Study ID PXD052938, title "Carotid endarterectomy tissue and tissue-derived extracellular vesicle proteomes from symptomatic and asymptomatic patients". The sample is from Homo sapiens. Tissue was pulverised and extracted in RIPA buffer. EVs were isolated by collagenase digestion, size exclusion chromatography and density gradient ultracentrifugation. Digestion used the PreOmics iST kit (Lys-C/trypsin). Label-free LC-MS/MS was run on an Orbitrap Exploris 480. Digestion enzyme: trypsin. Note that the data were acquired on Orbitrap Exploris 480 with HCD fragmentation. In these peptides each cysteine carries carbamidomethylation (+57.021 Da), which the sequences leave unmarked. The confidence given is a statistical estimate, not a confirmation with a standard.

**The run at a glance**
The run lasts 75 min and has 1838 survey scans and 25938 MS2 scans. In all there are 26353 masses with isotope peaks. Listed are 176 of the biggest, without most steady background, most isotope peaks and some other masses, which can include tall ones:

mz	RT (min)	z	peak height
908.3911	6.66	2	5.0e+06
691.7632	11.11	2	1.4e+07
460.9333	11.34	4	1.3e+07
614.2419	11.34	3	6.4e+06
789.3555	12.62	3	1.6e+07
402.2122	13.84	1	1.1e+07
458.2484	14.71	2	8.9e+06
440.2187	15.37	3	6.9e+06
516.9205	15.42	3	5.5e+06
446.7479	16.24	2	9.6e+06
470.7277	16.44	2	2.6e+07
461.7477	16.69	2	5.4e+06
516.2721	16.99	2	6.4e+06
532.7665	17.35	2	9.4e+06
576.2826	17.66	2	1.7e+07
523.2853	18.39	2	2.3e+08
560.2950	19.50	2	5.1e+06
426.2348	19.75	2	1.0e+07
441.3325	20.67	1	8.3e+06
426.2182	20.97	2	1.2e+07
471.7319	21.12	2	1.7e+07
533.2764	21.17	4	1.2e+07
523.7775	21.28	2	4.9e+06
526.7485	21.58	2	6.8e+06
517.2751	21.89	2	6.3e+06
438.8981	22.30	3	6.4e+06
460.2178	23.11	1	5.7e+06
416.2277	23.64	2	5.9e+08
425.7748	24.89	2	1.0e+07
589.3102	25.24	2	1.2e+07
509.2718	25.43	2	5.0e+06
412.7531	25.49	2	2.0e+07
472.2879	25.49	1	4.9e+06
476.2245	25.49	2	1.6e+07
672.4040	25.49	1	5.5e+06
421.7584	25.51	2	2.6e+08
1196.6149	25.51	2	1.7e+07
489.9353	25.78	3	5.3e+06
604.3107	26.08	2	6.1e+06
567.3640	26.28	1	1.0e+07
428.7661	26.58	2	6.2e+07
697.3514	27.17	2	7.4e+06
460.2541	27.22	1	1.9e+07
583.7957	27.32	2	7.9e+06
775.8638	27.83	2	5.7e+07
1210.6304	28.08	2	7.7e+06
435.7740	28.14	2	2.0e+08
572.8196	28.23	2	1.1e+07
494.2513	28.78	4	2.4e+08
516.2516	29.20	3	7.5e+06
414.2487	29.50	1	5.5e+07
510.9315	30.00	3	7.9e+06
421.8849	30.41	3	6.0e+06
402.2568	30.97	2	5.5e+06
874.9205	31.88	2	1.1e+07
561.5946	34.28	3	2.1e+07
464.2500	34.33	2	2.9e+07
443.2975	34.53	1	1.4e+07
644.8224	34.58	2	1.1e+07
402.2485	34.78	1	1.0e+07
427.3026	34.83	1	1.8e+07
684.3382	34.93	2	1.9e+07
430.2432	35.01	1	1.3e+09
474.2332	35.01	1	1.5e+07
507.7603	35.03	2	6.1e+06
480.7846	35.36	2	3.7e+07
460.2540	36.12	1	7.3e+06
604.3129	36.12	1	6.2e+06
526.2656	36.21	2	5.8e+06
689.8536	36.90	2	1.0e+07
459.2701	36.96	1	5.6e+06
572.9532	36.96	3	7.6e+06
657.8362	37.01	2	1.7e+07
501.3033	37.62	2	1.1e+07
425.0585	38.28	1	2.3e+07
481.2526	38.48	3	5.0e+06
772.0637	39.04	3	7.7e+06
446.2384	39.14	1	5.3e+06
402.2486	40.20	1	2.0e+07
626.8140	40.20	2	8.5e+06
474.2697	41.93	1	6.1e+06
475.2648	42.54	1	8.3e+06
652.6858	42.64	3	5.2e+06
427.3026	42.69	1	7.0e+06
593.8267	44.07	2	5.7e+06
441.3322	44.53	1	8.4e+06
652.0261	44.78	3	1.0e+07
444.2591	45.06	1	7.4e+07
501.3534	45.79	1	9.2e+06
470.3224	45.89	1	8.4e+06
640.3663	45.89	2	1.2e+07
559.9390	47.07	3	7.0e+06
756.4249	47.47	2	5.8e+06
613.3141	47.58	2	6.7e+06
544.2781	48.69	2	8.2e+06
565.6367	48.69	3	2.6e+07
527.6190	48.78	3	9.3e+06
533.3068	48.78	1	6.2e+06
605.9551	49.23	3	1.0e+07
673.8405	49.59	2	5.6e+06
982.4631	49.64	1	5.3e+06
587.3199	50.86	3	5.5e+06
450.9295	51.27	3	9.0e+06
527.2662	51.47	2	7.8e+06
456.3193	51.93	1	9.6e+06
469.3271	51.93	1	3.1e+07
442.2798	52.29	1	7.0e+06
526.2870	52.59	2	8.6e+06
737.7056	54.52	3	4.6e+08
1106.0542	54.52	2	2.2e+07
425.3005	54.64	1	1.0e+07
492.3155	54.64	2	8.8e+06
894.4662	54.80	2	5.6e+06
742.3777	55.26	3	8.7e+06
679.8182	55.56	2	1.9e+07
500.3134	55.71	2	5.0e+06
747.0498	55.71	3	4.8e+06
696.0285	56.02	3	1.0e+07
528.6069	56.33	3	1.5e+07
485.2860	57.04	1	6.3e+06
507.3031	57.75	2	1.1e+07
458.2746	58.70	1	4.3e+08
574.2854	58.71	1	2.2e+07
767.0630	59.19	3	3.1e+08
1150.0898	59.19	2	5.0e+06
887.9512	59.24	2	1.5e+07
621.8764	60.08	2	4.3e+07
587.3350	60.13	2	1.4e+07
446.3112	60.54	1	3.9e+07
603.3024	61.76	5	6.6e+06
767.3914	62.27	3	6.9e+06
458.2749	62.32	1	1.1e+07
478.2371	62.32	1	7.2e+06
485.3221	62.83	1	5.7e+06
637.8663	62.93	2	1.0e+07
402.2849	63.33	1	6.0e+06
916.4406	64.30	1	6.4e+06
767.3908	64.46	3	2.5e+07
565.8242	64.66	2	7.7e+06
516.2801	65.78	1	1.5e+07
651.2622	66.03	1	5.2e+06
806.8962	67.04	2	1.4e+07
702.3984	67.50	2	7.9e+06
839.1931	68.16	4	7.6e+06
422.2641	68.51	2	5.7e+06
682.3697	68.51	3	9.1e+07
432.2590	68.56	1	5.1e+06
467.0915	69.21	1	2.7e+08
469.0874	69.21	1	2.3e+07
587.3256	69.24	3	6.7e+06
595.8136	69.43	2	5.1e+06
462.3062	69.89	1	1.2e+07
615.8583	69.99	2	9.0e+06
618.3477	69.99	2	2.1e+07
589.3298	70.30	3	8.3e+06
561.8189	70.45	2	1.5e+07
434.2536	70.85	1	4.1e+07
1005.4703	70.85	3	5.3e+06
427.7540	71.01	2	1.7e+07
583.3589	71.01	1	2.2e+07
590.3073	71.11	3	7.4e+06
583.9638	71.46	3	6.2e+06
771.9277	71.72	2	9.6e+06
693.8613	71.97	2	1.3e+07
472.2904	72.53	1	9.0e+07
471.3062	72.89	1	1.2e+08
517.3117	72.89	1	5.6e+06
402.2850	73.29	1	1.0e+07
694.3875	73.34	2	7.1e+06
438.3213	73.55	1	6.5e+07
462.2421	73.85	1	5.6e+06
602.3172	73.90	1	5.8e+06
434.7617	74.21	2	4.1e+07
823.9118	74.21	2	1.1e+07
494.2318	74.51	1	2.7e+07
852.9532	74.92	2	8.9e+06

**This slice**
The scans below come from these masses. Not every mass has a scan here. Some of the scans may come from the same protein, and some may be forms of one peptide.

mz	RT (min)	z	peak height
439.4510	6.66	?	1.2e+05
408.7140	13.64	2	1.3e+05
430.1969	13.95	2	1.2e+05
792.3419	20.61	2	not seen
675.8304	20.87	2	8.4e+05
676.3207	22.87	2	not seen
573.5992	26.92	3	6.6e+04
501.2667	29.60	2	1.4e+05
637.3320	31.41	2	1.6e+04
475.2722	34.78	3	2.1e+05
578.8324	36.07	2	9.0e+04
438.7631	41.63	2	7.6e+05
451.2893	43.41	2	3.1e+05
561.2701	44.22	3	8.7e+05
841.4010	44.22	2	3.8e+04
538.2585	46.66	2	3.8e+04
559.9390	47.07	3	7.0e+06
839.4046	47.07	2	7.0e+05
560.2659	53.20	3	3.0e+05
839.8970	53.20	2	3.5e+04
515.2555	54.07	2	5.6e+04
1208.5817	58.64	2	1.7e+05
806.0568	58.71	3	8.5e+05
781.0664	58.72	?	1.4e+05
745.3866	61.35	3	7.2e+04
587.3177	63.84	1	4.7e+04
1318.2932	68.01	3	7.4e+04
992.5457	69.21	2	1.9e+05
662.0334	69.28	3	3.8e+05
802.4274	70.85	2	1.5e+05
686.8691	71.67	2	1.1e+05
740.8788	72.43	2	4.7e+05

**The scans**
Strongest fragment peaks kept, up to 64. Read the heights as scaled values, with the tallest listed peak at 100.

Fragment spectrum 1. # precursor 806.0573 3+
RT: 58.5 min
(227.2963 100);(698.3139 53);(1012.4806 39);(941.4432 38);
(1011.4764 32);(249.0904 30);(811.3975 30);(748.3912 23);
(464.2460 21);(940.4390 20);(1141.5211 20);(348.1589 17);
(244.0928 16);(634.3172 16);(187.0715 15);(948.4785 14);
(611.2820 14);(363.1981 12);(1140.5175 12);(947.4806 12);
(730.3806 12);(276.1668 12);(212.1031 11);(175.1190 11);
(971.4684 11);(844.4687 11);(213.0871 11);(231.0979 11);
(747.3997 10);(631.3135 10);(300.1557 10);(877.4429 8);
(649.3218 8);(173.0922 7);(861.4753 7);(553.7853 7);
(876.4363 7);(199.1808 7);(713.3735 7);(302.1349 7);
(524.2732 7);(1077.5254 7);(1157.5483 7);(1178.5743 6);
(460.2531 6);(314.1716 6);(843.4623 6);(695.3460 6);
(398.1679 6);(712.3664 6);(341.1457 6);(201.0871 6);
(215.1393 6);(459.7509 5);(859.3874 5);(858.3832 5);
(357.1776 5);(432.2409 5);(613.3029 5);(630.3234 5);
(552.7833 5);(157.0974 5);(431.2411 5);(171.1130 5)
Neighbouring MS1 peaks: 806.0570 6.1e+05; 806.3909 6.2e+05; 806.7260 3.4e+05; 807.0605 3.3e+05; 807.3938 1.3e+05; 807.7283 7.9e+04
Top candidate: M(+15.99)TVSTLVLGEGATEAEISM(+15.99)TSTR, near certain, 99%
From: Protein AMBP (AMBP, P02760)
Ions assigned: 175.1190 is y1 | 276.1668 is y2 | 363.1981 is y3 | 464.2460 is y4 | 611.2820 is y5 | 698.3139 is y6 | 811.3975 is y7 | 940.4390 is y8 | 1011.4764 is y9 | 1140.5175 is y10 | 249.0904 is b2 | 348.1589 is b3 | 649.3218 is b6 | 748.3912 is b7 | 861.4753 is b8 | 634.3172 is y6-CH4SO | 341.1457 is y6-NH3++ | 747.3997 is y7-CH4SO | 876.4363 is y8-CH4SO | 947.4806 is y9-CH4SO | 631.3135 is b6-H2O | 730.3806 is b7-H2O | 843.4623 is b8-H2O | 244.0928 is int(GEG) | 300.1557 is int(LGE) | 302.1349 is int(ATE) | 314.1716 is int(AEI) | 357.1776 is int(LGEG) | 1012.4806 is y9 13C

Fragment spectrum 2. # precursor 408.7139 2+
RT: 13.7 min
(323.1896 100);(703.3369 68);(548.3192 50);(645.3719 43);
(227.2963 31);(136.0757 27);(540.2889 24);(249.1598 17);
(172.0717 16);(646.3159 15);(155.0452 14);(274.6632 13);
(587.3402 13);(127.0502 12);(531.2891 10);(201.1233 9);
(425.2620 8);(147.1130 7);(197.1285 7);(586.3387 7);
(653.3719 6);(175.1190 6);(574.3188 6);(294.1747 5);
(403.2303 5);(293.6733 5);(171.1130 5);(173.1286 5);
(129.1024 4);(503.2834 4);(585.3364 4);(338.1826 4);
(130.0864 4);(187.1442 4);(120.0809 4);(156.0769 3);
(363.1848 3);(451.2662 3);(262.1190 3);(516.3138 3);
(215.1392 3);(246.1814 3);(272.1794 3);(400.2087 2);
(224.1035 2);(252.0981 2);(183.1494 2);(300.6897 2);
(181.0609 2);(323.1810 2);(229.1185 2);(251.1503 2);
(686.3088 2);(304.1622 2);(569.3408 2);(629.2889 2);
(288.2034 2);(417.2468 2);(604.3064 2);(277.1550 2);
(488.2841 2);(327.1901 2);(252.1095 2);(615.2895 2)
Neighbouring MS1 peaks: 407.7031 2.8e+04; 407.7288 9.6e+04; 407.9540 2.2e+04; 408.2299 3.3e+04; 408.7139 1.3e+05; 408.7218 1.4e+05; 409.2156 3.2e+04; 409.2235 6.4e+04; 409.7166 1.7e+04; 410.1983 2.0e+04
Top candidate: IGDNLRE, near certain, 99%
From: Apolipoprotein A-IV (APOA4, P06727)
Ions assigned: 304.1622 is y2 | 417.2468 is y3 | 531.2891 is y4 | 646.3159 is y5 | 703.3369 is y6 | 171.1130 is b2 | 629.2889 is y5-NH3 | 686.3088 is y6-NH3

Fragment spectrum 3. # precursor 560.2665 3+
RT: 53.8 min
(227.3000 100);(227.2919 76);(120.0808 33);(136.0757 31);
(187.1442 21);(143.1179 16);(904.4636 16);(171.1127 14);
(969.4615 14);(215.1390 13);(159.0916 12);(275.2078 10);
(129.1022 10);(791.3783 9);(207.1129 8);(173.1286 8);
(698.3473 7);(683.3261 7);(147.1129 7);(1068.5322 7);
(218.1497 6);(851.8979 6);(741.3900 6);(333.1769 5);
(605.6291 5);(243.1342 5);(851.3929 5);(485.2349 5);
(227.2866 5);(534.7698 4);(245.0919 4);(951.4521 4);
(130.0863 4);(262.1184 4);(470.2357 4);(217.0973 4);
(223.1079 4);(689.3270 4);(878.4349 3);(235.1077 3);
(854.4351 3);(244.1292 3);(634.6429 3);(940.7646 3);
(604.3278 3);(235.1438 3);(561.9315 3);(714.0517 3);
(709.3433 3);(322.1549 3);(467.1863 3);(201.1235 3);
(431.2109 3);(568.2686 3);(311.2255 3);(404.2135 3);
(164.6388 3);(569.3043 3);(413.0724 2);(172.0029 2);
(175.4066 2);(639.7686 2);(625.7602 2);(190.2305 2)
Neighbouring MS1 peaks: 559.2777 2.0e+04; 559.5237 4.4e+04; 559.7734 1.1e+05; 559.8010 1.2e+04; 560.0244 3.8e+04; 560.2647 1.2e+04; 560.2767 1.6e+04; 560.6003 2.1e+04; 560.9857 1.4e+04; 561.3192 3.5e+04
Top candidate: FNWYVDGVEVHN(+0.98)AK, near certain, 99%
From: Immunoglobulin gamma-1 heavy chain (P0DOX5) (or a close relative)
Ions assigned: 147.1129 is y1 | 218.1497 is y2 | 333.1769 is y3 | 470.2357 is y4 | 569.3043 is y5 | 698.3473 is y6 | 854.4351 is y8 | 969.4615 is y9 | 485.2349 is y9++ | 1068.5322 is y10 | 534.7698 is y10++ | 709.3433 is y12++ | 262.1184 is b2 | 129.1022 is y1-H2O | 130.0863 is y1-NH3 | 201.1235 is y2-NH3 | 951.4521 is y9-H2O | 245.0919 is b2-NH3 | 120.0808 is immonium F | 136.0757 is immonium Y | 159.0916 is immonium W

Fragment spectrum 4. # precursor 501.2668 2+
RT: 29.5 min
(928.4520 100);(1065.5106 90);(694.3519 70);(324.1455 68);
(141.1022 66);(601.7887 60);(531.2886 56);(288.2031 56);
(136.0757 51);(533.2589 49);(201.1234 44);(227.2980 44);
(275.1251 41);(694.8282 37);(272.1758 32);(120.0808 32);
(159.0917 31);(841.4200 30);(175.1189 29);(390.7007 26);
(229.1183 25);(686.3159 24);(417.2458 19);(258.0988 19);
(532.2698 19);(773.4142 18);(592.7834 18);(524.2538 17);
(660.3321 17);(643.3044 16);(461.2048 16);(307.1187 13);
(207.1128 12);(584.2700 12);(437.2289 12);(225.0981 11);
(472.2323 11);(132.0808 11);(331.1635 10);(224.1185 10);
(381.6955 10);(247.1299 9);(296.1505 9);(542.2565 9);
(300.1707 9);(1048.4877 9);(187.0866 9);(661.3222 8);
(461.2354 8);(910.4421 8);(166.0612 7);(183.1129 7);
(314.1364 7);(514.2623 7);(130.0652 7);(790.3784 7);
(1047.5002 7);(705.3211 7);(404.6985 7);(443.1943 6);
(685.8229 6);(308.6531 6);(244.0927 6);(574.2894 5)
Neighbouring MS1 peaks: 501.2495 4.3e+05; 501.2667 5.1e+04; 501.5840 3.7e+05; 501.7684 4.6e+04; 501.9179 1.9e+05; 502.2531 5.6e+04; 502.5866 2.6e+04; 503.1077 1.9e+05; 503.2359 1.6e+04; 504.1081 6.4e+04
Top candidate: DLLQAAQDK, very likely, 90%
From: Laminin subunit beta-2 (LAMB2, P55268)
Ions assigned: 461.2354 is y4 | 532.2698 is y5 | 660.3321 is y6 | 773.4142 is y7 | 229.1183 is b2 | 514.2623 is y5-H2O | 643.3044 is y6-NH3 | 201.1234 is a2
Likely interfering peptide: IWHHSFYNELR (3+, m/z 501.25): 175.1189 is y1 | 288.2031 is y2 | 300.1707 is b2 | 417.2458 is y3 | 437.2289 is b3 | 531.2886 is y4 | 574.2894 is b4 | 661.3222 is b5 | 694.3519 is y5 | 841.4200 is y6 | 928.4520 is y7 | 1065.5106 is y8

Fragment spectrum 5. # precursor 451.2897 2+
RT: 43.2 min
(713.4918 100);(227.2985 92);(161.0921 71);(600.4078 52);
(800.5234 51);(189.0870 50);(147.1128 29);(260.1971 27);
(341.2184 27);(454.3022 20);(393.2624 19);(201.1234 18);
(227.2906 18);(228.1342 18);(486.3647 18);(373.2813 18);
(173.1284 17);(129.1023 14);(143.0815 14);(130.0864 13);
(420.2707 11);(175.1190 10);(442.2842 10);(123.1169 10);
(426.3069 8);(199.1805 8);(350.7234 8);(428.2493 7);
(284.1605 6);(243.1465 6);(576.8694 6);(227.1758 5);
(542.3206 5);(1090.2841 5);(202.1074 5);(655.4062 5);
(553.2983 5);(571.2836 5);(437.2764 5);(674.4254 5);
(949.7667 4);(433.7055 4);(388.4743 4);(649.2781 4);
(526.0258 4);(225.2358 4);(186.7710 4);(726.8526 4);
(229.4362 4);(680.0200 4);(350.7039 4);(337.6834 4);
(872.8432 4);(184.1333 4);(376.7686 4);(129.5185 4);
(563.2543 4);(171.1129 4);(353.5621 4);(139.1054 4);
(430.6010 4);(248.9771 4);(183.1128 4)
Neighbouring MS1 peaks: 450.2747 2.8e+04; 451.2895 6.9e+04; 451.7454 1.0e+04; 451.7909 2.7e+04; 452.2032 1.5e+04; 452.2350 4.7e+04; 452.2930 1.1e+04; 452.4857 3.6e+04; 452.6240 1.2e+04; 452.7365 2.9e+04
Top candidate: TSLNILIK, near certain, 99%
From: CD109 antigen (CD109, Q6YHK3)
Ions assigned: 147.1128 is y1 | 260.1971 is y2 | 373.2813 is y3 | 486.3647 is y4 | 600.4078 is y5 | 713.4918 is y6 | 800.5234 is y7 | 189.0870 is b2 | 129.1023 is y1-H2O | 130.0864 is y1-NH3 | 284.1605 is b3-H2O | 161.0921 is a2 | 442.2842 is precursor-H2O++ | 173.1284 is int(SL-CO) | 183.1128 is int(SL-H2O) | 199.1805 is int(IL-CO) | 201.1234 is int(SL) | 227.1758 is int(IL) | 228.1342 is int(LN) | 341.2184 is int(LNI) | 428.2493 is int(SLNI) | 454.3022 is int(LNIL)

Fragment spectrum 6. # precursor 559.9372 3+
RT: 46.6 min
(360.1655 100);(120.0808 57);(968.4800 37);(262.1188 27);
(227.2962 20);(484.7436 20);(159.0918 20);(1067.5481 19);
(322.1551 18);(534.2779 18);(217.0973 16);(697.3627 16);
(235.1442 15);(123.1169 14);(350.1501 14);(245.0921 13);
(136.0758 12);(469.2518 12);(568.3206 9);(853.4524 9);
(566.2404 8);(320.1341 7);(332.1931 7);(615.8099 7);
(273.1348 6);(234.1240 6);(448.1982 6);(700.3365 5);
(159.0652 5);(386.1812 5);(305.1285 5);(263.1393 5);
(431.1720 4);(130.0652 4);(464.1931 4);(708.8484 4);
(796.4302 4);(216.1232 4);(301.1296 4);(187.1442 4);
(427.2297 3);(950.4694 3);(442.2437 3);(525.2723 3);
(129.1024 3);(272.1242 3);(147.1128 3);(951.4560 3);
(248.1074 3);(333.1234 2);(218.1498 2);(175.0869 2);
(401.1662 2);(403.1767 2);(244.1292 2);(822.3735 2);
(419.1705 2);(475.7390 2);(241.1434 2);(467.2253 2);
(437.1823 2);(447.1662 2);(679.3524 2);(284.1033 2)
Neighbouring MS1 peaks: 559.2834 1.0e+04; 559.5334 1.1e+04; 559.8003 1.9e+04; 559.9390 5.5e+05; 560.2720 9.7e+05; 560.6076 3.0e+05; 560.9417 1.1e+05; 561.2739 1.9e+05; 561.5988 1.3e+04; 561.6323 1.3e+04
Against scan 3, this peptide measures about 0.99 Da lighter. Shared peaks include scan 3's b2, y1 and y2. Shifted by that mass: scan 3's y3 to 332.1931, y4 to 469.2518, y5 to 568.3206, y6 to 697.3627, y8 to 853.4524.
Top candidate: FNWYVDGVEVHNAK, near certain, 99%
From: Immunoglobulin gamma-1 heavy chain (P0DOX5) (or a close relative)
Ions assigned: 147.1128 is y1 | 218.1498 is y2 | 332.1931 is y3 | 469.2518 is y4 | 568.3206 is y5 | 697.3627 is y6 | 796.4302 is y7 | 853.4524 is y8 | 427.2297 is y8++ | 968.4800 is y9 | 484.7436 is y9++ | 1067.5481 is y10 | 534.2779 is y10++ | 615.8099 is y11++ | 708.8484 is y12++ | 262.1188 is b2 | 448.1982 is b3 | 129.1024 is y1-H2O | 679.3524 is y6-H2O | 950.4694 is y9-H2O | 951.4560 is y9-NH3 | 475.7390 is y9-H2O++ | 525.2723 is y10-H2O++ | 700.3365 is y12-NH3++ | 245.0921 is b2-NH3 | 431.1720 is b3-NH3 | 234.1240 is a2 | 235.1442 is int(YV-CO) | 263.1393 is int(YV) | 272.1242 is int(VDG) | 273.1348 is int(NW-CO) | 301.1296 is int(NW) | 322.1551 is int(WY-CO) | 350.1501 is int(WY) | 401.1662 is int(DGVE) | 464.1931 is int(NWY) | 120.0808 is immonium F | 136.0758 is immonium Y | 159.0918 is immonium W

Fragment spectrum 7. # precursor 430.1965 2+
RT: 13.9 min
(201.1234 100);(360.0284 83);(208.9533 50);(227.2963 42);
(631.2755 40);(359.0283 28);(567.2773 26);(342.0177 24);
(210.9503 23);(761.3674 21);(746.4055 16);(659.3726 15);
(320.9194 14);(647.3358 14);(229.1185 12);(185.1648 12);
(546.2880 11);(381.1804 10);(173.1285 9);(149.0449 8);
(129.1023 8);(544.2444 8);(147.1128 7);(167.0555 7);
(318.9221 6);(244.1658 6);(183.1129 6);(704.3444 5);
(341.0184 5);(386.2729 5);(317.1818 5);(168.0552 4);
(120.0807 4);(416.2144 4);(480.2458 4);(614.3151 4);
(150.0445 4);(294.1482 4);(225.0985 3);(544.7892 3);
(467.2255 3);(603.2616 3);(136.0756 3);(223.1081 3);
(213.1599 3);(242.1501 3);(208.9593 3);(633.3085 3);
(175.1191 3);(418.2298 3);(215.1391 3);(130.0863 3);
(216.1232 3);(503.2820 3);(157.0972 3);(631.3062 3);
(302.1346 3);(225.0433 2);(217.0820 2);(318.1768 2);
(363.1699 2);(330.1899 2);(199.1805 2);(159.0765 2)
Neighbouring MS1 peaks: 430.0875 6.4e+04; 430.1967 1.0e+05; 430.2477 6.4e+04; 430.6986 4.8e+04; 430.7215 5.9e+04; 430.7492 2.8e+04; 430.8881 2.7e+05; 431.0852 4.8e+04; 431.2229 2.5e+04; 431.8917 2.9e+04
Top candidate: DLSYSM(+15.99)K, very likely, 90%
From: Integrin beta-1 (ITGB1, P05556) (or a close relative)
Ions assigned: 147.1128 is y1 | 294.1482 is y2 | 381.1804 is y3 | 544.2444 is y4 | 631.2755 is y5 | 229.1185 is b2 | 129.1023 is y1-H2O | 130.0863 is y1-NH3 | 317.1818 is y3-CH4SO | 363.1699 is y3-H2O | 480.2458 is y4-CH4SO | 567.2773 is y5-CH4SO | 201.1234 is a2 | 136.0756 is immonium Y

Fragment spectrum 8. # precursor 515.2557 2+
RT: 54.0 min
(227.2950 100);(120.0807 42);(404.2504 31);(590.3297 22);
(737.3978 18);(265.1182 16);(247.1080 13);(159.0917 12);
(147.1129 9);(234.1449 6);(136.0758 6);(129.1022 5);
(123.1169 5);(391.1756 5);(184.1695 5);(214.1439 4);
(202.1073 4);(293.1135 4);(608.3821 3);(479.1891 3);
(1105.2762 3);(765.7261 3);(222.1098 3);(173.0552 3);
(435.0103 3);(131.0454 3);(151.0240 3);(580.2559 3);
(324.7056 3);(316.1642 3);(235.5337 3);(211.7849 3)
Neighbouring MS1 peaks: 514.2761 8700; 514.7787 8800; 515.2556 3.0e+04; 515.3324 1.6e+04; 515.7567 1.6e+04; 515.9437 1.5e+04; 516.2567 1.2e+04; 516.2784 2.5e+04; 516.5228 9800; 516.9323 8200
Top candidate: EYFWGLSK, near certain, 99%
From: Platelet-activating factor acetylhydrolase (PLA2G7, Q13093)
Ions assigned: 147.1129 is y1 | 234.1449 is y2 | 404.2504 is y4 | 590.3297 is y5 | 737.3978 is y6 | 293.1135 is b2 | 129.1022 is y1-H2O | 265.1182 is a2 | 391.1756 is int(FWG) | 120.0807 is immonium F | 136.0758 is immonium Y | 159.0917 is immonium W

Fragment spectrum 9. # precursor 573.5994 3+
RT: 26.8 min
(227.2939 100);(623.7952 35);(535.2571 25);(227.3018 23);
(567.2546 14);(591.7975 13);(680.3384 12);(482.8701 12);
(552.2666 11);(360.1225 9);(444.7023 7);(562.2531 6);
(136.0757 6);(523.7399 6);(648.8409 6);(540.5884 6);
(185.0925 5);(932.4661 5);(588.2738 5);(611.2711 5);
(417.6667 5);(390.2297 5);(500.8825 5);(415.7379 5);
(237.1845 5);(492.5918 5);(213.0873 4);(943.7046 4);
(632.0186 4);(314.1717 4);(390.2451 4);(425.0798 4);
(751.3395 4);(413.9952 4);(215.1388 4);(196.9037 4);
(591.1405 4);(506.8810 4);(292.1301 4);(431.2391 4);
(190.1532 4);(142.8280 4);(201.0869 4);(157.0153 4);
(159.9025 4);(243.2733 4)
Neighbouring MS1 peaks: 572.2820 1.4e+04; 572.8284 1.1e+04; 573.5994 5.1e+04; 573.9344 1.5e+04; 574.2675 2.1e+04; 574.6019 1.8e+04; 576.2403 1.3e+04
Top candidate: DPM(+15.99)LLSGTHVM(+15.99)EGSGR, very likely, 90%
From: Plasma membrane calcium-transporting ATPase 4 (ATP2B4, P23634) (or a close relative)
Ions assigned: 751.3395 is y7 | 444.7023 is y8++ | 523.7399 is y10++ | 567.2546 is y11++ | 623.7952 is y12++ | 680.3384 is y13++ | 535.2571 is y15+++ | 213.0873 is b2 | 360.1225 is b3 | 588.2738 is y6-CH4SO | 591.7975 is y12-CH4SO++ | 185.0925 is a2 | 552.2666 is precursor-CH4SO+++

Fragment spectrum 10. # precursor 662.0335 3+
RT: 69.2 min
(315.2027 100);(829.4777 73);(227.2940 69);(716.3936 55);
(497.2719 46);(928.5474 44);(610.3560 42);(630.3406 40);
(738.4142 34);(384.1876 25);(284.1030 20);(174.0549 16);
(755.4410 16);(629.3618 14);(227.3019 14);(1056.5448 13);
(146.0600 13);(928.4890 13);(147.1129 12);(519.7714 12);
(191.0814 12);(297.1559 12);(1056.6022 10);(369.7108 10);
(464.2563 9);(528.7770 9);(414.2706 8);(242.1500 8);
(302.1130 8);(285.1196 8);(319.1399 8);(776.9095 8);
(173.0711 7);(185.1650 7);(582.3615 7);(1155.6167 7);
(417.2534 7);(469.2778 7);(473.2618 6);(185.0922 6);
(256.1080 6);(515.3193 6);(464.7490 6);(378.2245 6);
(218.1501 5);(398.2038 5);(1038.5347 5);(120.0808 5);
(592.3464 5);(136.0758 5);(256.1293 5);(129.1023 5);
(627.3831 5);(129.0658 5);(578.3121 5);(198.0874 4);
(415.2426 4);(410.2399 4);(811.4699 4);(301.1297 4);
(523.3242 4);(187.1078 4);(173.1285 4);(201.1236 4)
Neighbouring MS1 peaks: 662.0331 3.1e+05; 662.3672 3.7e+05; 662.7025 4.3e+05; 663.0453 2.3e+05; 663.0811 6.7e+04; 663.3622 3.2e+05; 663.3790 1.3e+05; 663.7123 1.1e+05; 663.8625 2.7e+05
Top candidate: SPAQILQW(+3.99)QVLSNTVPAK, very likely, 90%
From: Kappa-casein (CSN3, P02668, Bos taurus), a common contaminant
Ions assigned: 147.1129 is y1 | 218.1501 is y2 | 315.2027 is y3 | 414.2706 is y4 | 515.3193 is y5 | 629.3618 is y6 | 716.3936 is y7 | 829.4777 is y8 | 415.2426 is y8++ | 928.5474 is y9 | 1056.6022 is y10 | 185.0922 is b2 | 256.1293 is b3 | 384.1876 is b4 | 497.2719 is b5 | 610.3560 is b6 | 738.4142 is b7 | 928.4890 is b8 | 1056.5448 is b9 | 1155.6167 is b10 | 129.1023 is y1-H2O | 201.1236 is y2-NH3 | 811.4699 is y8-H2O | 592.3464 is b6-H2O | 1038.5347 is b9-H2O | 469.2778 is a5 | 582.3615 is a6 | 242.1500 is int(QI) | 297.1559 is int(PAQ) | 319.1399 is int(QW(+3.99)) | 410.2399 is int(PAQI) | 523.3242 is int(PAQIL)

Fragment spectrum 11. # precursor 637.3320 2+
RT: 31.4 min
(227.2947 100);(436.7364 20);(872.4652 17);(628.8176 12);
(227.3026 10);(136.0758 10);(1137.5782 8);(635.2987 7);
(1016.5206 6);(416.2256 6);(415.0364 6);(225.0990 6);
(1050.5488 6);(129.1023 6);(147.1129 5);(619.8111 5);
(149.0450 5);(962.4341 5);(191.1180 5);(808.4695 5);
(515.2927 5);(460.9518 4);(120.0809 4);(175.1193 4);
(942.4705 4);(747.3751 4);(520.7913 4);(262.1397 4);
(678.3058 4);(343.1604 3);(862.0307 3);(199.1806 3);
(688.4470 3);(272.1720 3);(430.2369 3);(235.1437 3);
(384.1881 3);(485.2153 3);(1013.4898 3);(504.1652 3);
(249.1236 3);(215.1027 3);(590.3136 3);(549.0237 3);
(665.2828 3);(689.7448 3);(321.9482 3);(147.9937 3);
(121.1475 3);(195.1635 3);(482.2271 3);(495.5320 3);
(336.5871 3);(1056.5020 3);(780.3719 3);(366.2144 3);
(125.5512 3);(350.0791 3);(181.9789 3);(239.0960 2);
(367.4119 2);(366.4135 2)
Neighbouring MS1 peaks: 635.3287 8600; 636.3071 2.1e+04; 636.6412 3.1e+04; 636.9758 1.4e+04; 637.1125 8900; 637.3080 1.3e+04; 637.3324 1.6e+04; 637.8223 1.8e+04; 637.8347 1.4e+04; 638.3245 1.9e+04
Top candidate: SGLGSPM(+15.99)IVGSPR, very likely, 90%; SGLGSP(+15.99)MIVGSPR, long shot, 5%
From: Myeloid-associated differentiation marker (MYADM, Q96S97)
Ions assigned for the first candidate: 175.1193 is y1 | 272.1720 is y2 | 416.2256 is y4 | 515.2927 is y5 | 872.4652 is y8 | 436.7364 is y8++ | 1016.5206 is y10 | 808.4695 is y8-CH4SO | 942.4705 is y9-NH3 | 384.1881 is b5-H2O | 628.8176 is precursor-NH3++

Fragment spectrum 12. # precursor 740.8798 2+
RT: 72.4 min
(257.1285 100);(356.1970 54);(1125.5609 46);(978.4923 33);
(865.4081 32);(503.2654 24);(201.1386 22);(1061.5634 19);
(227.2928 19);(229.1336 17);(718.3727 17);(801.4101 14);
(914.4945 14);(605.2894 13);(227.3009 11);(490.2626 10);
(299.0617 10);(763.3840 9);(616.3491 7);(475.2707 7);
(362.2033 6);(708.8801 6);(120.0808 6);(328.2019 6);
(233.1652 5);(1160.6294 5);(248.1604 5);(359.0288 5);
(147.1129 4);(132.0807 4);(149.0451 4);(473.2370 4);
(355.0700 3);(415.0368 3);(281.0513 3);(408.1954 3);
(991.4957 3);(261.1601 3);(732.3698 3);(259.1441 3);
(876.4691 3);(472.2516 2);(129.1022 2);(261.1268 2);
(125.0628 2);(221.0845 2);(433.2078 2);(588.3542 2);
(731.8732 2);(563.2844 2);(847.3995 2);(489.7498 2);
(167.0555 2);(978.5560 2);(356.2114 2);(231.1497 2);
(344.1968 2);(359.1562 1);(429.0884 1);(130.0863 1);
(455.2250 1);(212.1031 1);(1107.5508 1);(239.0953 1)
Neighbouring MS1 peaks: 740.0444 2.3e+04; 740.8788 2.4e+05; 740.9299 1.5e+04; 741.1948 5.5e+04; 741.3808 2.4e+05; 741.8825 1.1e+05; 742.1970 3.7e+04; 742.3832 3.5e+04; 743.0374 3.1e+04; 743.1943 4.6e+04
Top candidate: no peptide assigned

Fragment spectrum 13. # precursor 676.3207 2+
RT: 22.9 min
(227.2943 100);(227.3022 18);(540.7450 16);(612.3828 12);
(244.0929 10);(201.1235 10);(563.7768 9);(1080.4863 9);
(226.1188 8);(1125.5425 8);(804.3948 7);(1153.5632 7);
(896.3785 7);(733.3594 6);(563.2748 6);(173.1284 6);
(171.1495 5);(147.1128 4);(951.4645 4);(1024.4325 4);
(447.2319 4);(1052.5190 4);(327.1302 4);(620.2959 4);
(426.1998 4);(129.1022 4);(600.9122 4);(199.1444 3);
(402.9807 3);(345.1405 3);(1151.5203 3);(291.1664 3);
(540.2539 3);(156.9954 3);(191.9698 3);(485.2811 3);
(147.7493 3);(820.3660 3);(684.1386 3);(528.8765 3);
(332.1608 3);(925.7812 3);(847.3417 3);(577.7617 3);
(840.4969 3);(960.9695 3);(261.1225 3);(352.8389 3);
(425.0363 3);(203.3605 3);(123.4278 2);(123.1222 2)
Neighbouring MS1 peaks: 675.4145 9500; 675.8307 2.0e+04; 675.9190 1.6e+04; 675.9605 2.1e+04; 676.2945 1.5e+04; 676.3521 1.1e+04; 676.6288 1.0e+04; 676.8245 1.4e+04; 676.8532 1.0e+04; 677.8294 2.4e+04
Top candidate: SLAPYAQ(+0.98)DTQEK, toss-up, 55%; SLAPYAQDTQ(+0.98)EK, long shot, 5%
From: Apolipoprotein A-IV (APOA4, P06727), if the peptide is right
Ions assigned for the first candidate: 147.1128 is y1 | 620.2959 is y5 | 820.3660 is y7 | 1080.4863 is y9 | 540.7450 is y9++ | 1151.5203 is y10 | 201.1235 is b2 | 129.1022 is y1-H2O | 173.1284 is a2

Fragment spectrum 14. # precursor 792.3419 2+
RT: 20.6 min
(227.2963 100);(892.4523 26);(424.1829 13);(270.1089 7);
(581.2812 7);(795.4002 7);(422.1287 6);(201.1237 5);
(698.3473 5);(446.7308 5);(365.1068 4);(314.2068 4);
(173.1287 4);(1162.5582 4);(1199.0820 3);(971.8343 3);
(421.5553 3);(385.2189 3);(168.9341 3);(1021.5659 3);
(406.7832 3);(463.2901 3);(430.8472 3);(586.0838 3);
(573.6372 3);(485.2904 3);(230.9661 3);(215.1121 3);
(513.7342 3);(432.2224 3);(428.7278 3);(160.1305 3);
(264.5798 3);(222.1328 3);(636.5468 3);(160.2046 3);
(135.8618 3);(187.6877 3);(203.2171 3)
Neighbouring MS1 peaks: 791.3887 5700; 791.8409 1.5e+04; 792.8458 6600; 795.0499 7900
Top candidate: no reliable match

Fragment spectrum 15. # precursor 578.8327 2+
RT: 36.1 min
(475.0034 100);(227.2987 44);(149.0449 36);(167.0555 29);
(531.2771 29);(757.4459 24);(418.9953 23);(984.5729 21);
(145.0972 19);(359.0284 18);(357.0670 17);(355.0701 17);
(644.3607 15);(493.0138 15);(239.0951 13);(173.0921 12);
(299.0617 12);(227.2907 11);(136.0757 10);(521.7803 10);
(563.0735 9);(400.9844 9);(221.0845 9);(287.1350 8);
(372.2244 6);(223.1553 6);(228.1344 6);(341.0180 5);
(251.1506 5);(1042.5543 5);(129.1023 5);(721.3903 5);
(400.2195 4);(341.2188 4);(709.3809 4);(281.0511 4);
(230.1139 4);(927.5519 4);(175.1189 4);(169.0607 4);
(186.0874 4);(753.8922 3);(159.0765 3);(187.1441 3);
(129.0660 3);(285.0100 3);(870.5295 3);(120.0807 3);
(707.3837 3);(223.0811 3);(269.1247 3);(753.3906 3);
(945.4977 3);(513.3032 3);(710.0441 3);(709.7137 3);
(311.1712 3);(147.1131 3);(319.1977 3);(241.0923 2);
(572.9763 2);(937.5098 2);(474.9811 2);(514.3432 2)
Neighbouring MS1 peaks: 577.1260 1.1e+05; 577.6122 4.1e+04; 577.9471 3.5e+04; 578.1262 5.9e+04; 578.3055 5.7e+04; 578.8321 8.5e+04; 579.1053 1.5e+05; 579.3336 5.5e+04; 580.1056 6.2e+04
Top candidate: none found

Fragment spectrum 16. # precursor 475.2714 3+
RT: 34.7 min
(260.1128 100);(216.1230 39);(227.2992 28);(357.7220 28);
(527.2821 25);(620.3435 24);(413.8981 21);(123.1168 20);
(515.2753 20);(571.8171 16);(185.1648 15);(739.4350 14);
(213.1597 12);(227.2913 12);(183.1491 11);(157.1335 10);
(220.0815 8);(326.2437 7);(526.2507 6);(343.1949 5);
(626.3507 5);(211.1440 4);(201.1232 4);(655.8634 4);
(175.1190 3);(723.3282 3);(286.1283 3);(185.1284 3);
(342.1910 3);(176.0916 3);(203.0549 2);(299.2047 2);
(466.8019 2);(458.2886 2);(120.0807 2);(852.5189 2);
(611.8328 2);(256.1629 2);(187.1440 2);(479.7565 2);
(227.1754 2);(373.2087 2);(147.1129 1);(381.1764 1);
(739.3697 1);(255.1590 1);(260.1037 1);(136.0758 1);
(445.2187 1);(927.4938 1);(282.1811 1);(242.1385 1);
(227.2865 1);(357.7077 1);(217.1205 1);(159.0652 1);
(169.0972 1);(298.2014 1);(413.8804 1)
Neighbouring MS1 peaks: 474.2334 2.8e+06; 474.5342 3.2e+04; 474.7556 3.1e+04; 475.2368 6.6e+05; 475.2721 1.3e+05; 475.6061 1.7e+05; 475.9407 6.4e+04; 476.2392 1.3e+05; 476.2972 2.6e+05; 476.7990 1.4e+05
Top candidate: LAPLAEDVRGNLR, near certain, 99%
From: Apolipoprotein A-IV (APOA4, P06727)
Ions assigned: 175.1190 is y1 | 357.7220 is y6++ | 479.7565 is y8++ | 515.2753 is y9++ | 571.8171 is y10++ | 620.3435 is y11++ | 413.8981 is y11+++ | 655.8634 is y12++ | 185.1284 is b2 | 282.1811 is b3 | 611.8328 is y11-NH3++ | 157.1335 is a2 | 526.2507 is int(PLAED)

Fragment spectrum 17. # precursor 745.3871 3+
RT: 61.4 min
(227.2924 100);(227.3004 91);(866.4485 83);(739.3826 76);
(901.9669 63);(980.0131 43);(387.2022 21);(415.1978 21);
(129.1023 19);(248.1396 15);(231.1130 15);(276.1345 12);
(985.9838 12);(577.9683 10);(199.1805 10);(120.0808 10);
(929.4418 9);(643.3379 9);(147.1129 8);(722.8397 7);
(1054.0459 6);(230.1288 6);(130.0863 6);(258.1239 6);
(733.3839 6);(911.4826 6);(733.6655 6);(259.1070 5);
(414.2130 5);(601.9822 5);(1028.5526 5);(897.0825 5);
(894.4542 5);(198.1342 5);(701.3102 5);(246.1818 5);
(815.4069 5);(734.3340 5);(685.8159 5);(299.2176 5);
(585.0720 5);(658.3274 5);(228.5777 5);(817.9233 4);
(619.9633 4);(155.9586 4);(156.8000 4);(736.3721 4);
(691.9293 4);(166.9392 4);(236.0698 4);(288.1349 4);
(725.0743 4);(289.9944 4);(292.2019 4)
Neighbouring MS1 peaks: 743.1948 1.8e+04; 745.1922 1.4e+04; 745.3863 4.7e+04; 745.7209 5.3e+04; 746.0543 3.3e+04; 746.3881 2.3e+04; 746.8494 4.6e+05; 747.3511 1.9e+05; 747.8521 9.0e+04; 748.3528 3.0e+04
Top candidate: QFGVAPFTIARN(+0.98)ADQEELVK, long shot, 30%; QFGVAPFTIARNADQ(+0.98)EELVK, long shot, 10%
From: Collagen alpha-3(VI) chain (COL6A3, P12111), if the peptide is right
Ions assigned for the first candidate: 147.1129 is y1 | 246.1818 is y2 | 817.9233 is y14++ | 866.4485 is y15++ | 901.9669 is y16++ | 980.0131 is y18++ | 276.1345 is b2 | 129.1023 is y1-H2O | 130.0863 is y1-NH3 | 258.1239 is b2-H2O | 259.1070 is b2-NH3 | 414.2130 is b4-H2O | 415.1978 is b4-NH3 | 643.3379 is b12-H2O++ | 736.3721 is b14-H2O++ | 929.4418 is b17-H2O++ | 985.9838 is b18-H2O++ | 248.1396 is a2 | 739.3826 is precursor-H2O+++ | 120.0808 is immonium F

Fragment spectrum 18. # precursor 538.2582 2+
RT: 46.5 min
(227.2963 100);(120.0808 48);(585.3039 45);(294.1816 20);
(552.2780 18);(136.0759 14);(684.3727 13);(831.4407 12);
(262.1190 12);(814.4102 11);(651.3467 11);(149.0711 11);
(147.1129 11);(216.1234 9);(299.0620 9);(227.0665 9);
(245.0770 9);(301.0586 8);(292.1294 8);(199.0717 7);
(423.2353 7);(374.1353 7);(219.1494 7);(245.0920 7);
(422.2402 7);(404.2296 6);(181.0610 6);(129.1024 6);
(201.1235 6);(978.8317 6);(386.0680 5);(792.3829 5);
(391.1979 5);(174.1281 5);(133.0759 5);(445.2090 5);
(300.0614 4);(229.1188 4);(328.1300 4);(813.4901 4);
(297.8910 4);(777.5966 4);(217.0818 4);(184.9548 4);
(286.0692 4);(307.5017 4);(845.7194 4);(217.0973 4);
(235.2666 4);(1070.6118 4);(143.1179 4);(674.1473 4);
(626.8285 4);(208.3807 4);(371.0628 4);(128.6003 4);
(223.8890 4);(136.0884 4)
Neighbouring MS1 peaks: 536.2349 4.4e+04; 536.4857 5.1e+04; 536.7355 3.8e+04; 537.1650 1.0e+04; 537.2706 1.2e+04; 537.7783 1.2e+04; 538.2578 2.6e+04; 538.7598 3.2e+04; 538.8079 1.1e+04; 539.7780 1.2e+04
Top candidate: EDFVYQFK, near certain, 99%
From: HLA class II histocompatibility antigen, DQ beta 1 chain (HLA-DQB1, P01920)
Ions assigned: 147.1129 is y1 | 294.1816 is y2 | 422.2402 is y3 | 585.3039 is y4 | 684.3727 is y5 | 831.4407 is y6 | 245.0770 is b2 | 129.1024 is y1-H2O | 404.2296 is y3-H2O | 814.4102 is y6-NH3 | 227.0665 is b2-H2O | 374.1353 is b3-H2O | 217.0818 is a2 | 391.1979 is int(VYQ) | 120.0808 is immonium F | 136.0759 is immonium Y

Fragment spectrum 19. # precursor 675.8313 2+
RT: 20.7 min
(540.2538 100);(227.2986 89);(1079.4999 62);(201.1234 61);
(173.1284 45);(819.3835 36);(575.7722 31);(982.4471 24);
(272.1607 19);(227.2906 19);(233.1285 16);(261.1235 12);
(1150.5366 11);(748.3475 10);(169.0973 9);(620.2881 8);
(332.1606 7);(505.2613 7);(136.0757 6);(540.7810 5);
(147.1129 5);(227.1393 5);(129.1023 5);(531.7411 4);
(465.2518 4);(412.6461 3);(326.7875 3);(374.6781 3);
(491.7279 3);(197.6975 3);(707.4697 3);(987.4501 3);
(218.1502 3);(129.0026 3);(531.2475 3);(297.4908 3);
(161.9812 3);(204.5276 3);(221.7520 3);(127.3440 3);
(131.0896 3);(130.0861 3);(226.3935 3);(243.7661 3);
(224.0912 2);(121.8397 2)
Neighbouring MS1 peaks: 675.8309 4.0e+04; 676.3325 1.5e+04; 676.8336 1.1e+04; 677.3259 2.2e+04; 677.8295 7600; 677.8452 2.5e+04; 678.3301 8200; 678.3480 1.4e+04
Top candidate: SLAPYAQDTQEK, near certain, 99%
From: Apolipoprotein A-IV (APOA4, P06727)
Ions assigned: 147.1129 is y1 | 505.2613 is y4 | 620.2881 is y5 | 748.3475 is y6 | 374.6781 is y6++ | 819.3835 is y7 | 982.4471 is y8 | 491.7279 is y8++ | 1079.4999 is y9 | 540.2538 is y9++ | 1150.5366 is y10 | 575.7722 is y10++ | 201.1234 is b2 | 272.1607 is b3 | 129.1023 is y1-H2O | 130.0861 is y1-NH3 | 531.2475 is y9-H2O++ | 531.7411 is y9-NH3++ | 173.1284 is a2 | 169.0973 is int(AP) | 233.1285 is int(PY-CO) | 261.1235 is int(PY) | 332.1606 is int(APY) | 136.0757 is immonium Y

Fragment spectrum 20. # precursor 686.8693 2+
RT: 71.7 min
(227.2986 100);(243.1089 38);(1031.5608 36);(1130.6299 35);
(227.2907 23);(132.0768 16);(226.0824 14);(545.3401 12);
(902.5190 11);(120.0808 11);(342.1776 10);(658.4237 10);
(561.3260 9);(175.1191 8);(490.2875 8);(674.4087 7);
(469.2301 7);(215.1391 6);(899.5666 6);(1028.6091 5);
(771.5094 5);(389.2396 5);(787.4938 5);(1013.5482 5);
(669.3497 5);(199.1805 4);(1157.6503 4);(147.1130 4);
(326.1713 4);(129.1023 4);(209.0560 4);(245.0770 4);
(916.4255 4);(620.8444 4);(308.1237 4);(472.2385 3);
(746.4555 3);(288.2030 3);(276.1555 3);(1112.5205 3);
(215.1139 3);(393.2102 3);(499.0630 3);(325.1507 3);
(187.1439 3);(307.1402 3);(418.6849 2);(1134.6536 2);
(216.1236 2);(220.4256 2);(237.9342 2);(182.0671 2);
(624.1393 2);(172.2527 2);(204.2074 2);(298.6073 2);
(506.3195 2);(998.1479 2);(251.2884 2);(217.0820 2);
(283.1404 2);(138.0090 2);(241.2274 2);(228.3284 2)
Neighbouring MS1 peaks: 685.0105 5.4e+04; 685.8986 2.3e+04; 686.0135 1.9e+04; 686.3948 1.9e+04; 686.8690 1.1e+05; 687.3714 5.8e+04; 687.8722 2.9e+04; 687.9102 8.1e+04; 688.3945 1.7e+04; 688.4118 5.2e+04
Top candidate: NQVEDLLATLEK, near certain, 99%
From: Nicastrin (NCSTN, Q92542)
Ions assigned: 147.1130 is y1 | 276.1555 is y2 | 389.2396 is y3 | 490.2875 is y4 | 561.3260 is y5 | 674.4087 is y6 | 787.4938 is y7 | 902.5190 is y8 | 1031.5608 is y9 | 1130.6299 is y10 | 243.1089 is b2 | 342.1776 is b3 | 129.1023 is y1-H2O | 1013.5482 is y9-H2O | 620.8444 is y11-H2O++ | 226.0824 is b2-NH3 | 325.1507 is b3-NH3 | 215.1139 is a2

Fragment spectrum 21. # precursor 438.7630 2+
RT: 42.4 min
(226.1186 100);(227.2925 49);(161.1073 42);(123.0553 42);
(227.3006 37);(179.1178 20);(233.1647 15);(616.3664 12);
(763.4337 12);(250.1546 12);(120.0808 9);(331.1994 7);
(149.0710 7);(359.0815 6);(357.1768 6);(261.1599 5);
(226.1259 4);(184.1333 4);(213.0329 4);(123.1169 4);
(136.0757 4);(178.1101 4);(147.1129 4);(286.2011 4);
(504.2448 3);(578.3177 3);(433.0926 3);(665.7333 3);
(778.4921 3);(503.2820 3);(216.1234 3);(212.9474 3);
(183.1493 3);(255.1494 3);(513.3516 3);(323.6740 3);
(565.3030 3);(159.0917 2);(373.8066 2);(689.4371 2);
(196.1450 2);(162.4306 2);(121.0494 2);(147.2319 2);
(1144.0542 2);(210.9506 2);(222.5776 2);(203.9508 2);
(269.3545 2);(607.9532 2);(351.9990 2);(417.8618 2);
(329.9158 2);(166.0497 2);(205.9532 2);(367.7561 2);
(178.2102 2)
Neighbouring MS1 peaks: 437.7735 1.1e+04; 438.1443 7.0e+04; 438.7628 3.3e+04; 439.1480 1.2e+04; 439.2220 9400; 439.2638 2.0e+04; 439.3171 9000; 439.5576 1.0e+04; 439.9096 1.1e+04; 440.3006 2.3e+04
Top candidate: IYIP(+15.99)LNK, long shot, 30%; IFLQDIK, long shot, 15%
From: Nicastrin (NCSTN, Q92542), if the peptide is right
Ions assigned for the first candidate: 147.1129 is y1 | 261.1599 is y2 | 763.4337 is y6 | 503.2820 is b4 | 616.3664 is b5 | 136.0757 is immonium Y

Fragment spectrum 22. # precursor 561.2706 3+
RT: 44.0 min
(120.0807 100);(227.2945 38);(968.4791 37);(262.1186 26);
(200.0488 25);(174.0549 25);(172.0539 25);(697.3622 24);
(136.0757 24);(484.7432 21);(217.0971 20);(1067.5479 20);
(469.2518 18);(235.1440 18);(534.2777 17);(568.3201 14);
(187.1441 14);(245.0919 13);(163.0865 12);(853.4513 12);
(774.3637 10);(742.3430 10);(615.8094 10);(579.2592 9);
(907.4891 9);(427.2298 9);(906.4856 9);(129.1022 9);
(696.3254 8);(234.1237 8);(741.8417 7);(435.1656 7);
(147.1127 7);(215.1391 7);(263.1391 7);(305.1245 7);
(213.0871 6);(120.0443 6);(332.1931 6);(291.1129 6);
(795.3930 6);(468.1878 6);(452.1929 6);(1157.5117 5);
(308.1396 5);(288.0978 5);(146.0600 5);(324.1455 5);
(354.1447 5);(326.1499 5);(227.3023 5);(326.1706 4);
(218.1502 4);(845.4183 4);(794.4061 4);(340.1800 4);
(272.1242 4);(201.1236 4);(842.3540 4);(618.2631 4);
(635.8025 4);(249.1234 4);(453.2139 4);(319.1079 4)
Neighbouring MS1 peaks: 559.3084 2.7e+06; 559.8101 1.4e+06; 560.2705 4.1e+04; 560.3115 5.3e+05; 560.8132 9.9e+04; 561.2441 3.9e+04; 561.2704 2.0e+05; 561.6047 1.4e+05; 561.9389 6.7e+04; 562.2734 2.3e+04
Relative to scan 6, the neutral mass is about 4.00 Da heavier. Shared peaks include scan 6's y6, y8, y8++, y9, y9++, y10, y10++ and y11++. Shifted by that mass: that scan's b3 to 452.1929.
Top candidate: FNW(+3.99)YVDGVEVHNAK, very likely, 90%
From: Immunoglobulin gamma-1 heavy chain (P0DOX5) (or a close relative)
Ions assigned: 147.1127 is y1 | 218.1502 is y2 | 332.1931 is y3 | 469.2518 is y4 | 568.3201 is y5 | 697.3622 is y6 | 853.4513 is y8 | 427.2298 is y8++ | 968.4791 is y9 | 484.7432 is y9++ | 1067.5479 is y10 | 534.2777 is y10++ | 615.8094 is y11++ | 262.1186 is b2 | 452.1929 is b3 | 129.1022 is y1-H2O | 201.1236 is y2-NH3 | 340.1800 is y6-H2O++ | 245.0919 is b2-NH3 | 435.1656 is b3-NH3 | 234.1237 is a2 | 235.1440 is int(YV-CO) | 263.1391 is int(YV) | 272.1242 is int(VDG) | 305.1245 is int(NW(+3.99)) | 326.1499 is int(W(+3.99)Y-CO) | 354.1447 is int(W(+3.99)Y) | 453.2139 is int(W(+3.99)YV) | 468.1878 is int(NW(+3.99)Y) | 120.0807 is immonium F | 136.0757 is immonium Y

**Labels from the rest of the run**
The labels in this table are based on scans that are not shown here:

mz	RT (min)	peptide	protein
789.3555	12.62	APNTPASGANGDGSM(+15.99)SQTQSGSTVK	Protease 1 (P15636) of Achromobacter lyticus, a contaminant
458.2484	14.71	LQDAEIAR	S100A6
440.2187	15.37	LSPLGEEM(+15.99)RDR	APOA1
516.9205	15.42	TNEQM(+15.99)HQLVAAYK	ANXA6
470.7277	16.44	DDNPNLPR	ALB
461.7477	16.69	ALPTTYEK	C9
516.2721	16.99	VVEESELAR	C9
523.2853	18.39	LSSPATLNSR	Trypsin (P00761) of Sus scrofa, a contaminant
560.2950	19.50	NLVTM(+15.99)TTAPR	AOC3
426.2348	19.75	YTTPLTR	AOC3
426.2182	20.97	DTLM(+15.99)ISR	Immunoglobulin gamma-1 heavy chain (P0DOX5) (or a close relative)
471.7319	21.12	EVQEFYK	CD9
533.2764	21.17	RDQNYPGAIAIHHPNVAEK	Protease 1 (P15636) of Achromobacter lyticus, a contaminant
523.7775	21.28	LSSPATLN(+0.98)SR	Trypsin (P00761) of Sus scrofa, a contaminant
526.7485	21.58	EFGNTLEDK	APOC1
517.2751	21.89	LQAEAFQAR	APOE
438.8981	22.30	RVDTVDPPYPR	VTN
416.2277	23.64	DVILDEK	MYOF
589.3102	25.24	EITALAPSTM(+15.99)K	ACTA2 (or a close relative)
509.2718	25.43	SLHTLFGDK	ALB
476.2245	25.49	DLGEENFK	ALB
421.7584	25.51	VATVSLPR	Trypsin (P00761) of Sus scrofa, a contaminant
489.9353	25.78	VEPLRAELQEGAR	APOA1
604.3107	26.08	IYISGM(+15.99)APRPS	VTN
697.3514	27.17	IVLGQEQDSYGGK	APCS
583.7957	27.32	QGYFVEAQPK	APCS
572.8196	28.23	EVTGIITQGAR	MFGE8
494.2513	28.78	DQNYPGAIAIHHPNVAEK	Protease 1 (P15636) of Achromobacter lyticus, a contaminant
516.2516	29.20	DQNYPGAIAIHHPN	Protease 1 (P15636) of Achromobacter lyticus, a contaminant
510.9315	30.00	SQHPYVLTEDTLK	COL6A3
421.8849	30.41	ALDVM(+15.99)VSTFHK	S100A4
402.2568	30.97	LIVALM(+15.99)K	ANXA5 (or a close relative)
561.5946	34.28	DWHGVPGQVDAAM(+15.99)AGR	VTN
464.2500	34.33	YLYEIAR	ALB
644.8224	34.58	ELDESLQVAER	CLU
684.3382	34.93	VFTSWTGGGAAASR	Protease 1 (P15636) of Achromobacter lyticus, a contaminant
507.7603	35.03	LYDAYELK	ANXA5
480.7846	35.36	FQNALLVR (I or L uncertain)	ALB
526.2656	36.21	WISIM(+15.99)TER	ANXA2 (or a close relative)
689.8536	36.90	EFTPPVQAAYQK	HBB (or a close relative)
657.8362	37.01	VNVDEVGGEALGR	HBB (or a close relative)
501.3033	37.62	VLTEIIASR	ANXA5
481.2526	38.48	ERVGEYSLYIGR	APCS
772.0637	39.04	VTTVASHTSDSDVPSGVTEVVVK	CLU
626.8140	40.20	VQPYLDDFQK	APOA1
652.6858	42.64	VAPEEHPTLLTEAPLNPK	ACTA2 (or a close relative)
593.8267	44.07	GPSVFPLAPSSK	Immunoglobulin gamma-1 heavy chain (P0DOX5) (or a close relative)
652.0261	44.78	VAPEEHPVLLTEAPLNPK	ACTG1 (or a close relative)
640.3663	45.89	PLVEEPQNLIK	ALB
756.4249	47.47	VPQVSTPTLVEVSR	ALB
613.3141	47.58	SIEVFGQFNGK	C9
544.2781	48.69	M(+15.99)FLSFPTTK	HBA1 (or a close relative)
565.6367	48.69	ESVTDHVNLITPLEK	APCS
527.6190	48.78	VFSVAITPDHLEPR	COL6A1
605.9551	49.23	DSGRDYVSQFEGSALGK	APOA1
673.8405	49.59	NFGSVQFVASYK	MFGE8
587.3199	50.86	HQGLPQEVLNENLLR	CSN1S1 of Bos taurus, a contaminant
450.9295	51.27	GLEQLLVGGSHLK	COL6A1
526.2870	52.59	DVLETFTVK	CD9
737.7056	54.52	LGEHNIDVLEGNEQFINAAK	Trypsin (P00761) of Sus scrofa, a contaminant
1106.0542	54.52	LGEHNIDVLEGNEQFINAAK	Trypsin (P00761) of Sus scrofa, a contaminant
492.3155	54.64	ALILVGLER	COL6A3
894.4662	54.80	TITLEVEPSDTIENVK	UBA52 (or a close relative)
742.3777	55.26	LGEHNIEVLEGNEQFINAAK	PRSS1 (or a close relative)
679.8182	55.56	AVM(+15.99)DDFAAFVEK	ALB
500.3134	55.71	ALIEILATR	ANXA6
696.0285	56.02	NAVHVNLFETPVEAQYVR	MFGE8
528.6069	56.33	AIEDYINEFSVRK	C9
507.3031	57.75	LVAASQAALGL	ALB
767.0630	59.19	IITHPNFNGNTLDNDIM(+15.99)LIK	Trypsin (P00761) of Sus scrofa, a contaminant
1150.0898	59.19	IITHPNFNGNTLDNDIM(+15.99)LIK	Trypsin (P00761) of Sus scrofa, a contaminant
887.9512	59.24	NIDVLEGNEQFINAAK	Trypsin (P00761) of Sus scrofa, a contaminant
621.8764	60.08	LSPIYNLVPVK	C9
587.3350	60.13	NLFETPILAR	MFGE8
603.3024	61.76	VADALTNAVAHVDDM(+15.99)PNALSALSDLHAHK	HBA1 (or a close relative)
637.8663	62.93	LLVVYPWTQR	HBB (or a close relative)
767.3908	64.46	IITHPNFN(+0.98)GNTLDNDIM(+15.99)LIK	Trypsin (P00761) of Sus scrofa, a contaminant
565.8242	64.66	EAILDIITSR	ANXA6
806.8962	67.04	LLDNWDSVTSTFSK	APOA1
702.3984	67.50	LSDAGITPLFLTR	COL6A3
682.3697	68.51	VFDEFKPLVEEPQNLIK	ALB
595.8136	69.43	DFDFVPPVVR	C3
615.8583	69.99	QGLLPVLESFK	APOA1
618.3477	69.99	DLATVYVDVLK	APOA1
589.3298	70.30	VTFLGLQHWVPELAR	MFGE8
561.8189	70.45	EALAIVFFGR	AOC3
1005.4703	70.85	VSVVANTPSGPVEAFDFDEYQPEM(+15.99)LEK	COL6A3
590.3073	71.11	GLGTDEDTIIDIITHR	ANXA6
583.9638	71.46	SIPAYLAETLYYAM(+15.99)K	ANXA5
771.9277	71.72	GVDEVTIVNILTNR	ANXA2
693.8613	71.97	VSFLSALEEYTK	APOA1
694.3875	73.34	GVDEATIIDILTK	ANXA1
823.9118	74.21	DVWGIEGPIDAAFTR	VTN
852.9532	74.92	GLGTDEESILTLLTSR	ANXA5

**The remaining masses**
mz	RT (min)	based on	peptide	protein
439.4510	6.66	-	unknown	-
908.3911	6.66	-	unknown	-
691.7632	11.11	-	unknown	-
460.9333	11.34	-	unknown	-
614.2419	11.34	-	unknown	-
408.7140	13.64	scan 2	IGDNLRE	APOA4
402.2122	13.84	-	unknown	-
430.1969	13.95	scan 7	DLSYSM(+15.99)K	ITGB1 (or a close relative)
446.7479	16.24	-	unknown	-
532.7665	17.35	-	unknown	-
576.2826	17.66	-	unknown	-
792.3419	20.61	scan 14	unknown	-
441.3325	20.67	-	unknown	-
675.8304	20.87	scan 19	SLAPYAQDTQEK	APOA4
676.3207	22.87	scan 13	SLAPYAQ(+0.98)DTQEK (uncertain)	APOA4, if the peptide is right
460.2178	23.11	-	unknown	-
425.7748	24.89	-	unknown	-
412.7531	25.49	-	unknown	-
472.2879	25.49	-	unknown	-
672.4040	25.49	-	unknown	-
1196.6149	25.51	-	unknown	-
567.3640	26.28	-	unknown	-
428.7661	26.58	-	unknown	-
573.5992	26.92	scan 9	DPM(+15.99)LLSGTHVM(+15.99)EGSGR	ATP2B4 (or a close relative)
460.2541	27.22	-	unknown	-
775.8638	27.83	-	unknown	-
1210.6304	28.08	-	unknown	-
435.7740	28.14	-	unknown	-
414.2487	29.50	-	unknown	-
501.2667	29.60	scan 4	DLLQAAQDK	LAMB2
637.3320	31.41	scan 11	SGLGSPM(+15.99)IVGSPR (site uncertain)	MYADM
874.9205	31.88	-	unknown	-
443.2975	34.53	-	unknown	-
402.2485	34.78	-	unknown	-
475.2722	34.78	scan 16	LAPLAEDVRGNLR	APOA4
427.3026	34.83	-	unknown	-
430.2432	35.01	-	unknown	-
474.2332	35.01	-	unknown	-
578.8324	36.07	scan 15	unknown	-
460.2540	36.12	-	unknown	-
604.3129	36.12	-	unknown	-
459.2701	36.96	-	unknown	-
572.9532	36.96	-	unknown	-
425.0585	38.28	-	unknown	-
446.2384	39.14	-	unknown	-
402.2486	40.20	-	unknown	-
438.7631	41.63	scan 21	IYIP(+15.99)LNK (only a guess)	NCSTN, if the peptide is right
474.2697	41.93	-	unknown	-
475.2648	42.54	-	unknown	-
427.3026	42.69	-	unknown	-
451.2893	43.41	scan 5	TSLNILIK	CD109
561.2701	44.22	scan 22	FNW(+3.99)YVDGVEVHNAK	Immunoglobulin gamma-1 heavy chain (P0DOX5) (or a close relative)
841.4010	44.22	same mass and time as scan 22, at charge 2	FNW(+3.99)YVDGVEVHNAK	Immunoglobulin gamma-1 heavy chain (P0DOX5) (or a close relative)
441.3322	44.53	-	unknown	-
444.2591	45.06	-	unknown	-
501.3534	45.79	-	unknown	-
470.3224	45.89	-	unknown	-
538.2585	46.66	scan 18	EDFVYQFK	HLA-DQB1
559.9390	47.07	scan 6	FNWYVDGVEVHNAK	Immunoglobulin gamma-1 heavy chain (P0DOX5) (or a close relative)
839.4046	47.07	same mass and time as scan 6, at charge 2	FNWYVDGVEVHNAK	Immunoglobulin gamma-1 heavy chain (P0DOX5) (or a close relative)
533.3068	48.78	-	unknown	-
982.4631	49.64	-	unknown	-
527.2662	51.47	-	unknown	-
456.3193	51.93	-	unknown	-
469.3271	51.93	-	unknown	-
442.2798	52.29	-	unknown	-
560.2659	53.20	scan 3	FNWYVDGVEVHN(+0.98)AK	Immunoglobulin gamma-1 heavy chain (P0DOX5) (or a close relative)
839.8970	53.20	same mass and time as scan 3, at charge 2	FNWYVDGVEVHN(+0.98)AK	Immunoglobulin gamma-1 heavy chain (P0DOX5) (or a close relative)
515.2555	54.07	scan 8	EYFWGLSK	PLA2G7
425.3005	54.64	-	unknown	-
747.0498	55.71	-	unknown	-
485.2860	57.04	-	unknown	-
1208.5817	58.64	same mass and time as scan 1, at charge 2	M(+15.99)TVSTLVLGEGATEAEISM(+15.99)TSTR	AMBP
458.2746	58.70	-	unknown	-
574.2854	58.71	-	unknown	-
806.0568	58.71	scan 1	M(+15.99)TVSTLVLGEGATEAEISM(+15.99)TSTR	AMBP
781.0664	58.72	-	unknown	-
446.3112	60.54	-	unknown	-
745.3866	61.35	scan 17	QFGVAPFTIARN(+0.98)ADQEELVK (only a guess)	COL6A3, if the peptide is right
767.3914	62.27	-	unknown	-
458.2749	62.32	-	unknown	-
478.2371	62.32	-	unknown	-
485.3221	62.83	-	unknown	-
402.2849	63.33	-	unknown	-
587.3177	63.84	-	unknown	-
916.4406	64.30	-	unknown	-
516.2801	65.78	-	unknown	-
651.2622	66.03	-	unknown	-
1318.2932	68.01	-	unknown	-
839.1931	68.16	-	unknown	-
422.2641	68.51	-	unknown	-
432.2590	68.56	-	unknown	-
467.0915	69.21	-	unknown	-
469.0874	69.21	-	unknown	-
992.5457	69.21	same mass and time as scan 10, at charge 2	SPAQILQW(+3.99)QVLSNTVPAK	CSN3 of Bos taurus, a contaminant
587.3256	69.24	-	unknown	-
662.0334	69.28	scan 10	SPAQILQW(+3.99)QVLSNTVPAK	CSN3 of Bos taurus, a contaminant
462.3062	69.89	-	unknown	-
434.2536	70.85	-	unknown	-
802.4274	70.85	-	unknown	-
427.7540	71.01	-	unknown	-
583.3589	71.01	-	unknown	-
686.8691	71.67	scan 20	NQVEDLLATLEK	NCSTN
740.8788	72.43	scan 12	unknown	-
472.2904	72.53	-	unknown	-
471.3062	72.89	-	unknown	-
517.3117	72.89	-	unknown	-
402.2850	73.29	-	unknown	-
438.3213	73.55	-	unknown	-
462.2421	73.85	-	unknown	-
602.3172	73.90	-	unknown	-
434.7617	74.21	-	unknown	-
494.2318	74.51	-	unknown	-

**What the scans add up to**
- Scans 2, 16 and 19: 3 peptides of Apolipoprotein A-IV (APOA4, P06727). These scans cover residues 124-130, 222-233 and 267-279 of its 396 residues. Scan 13 may belong here too.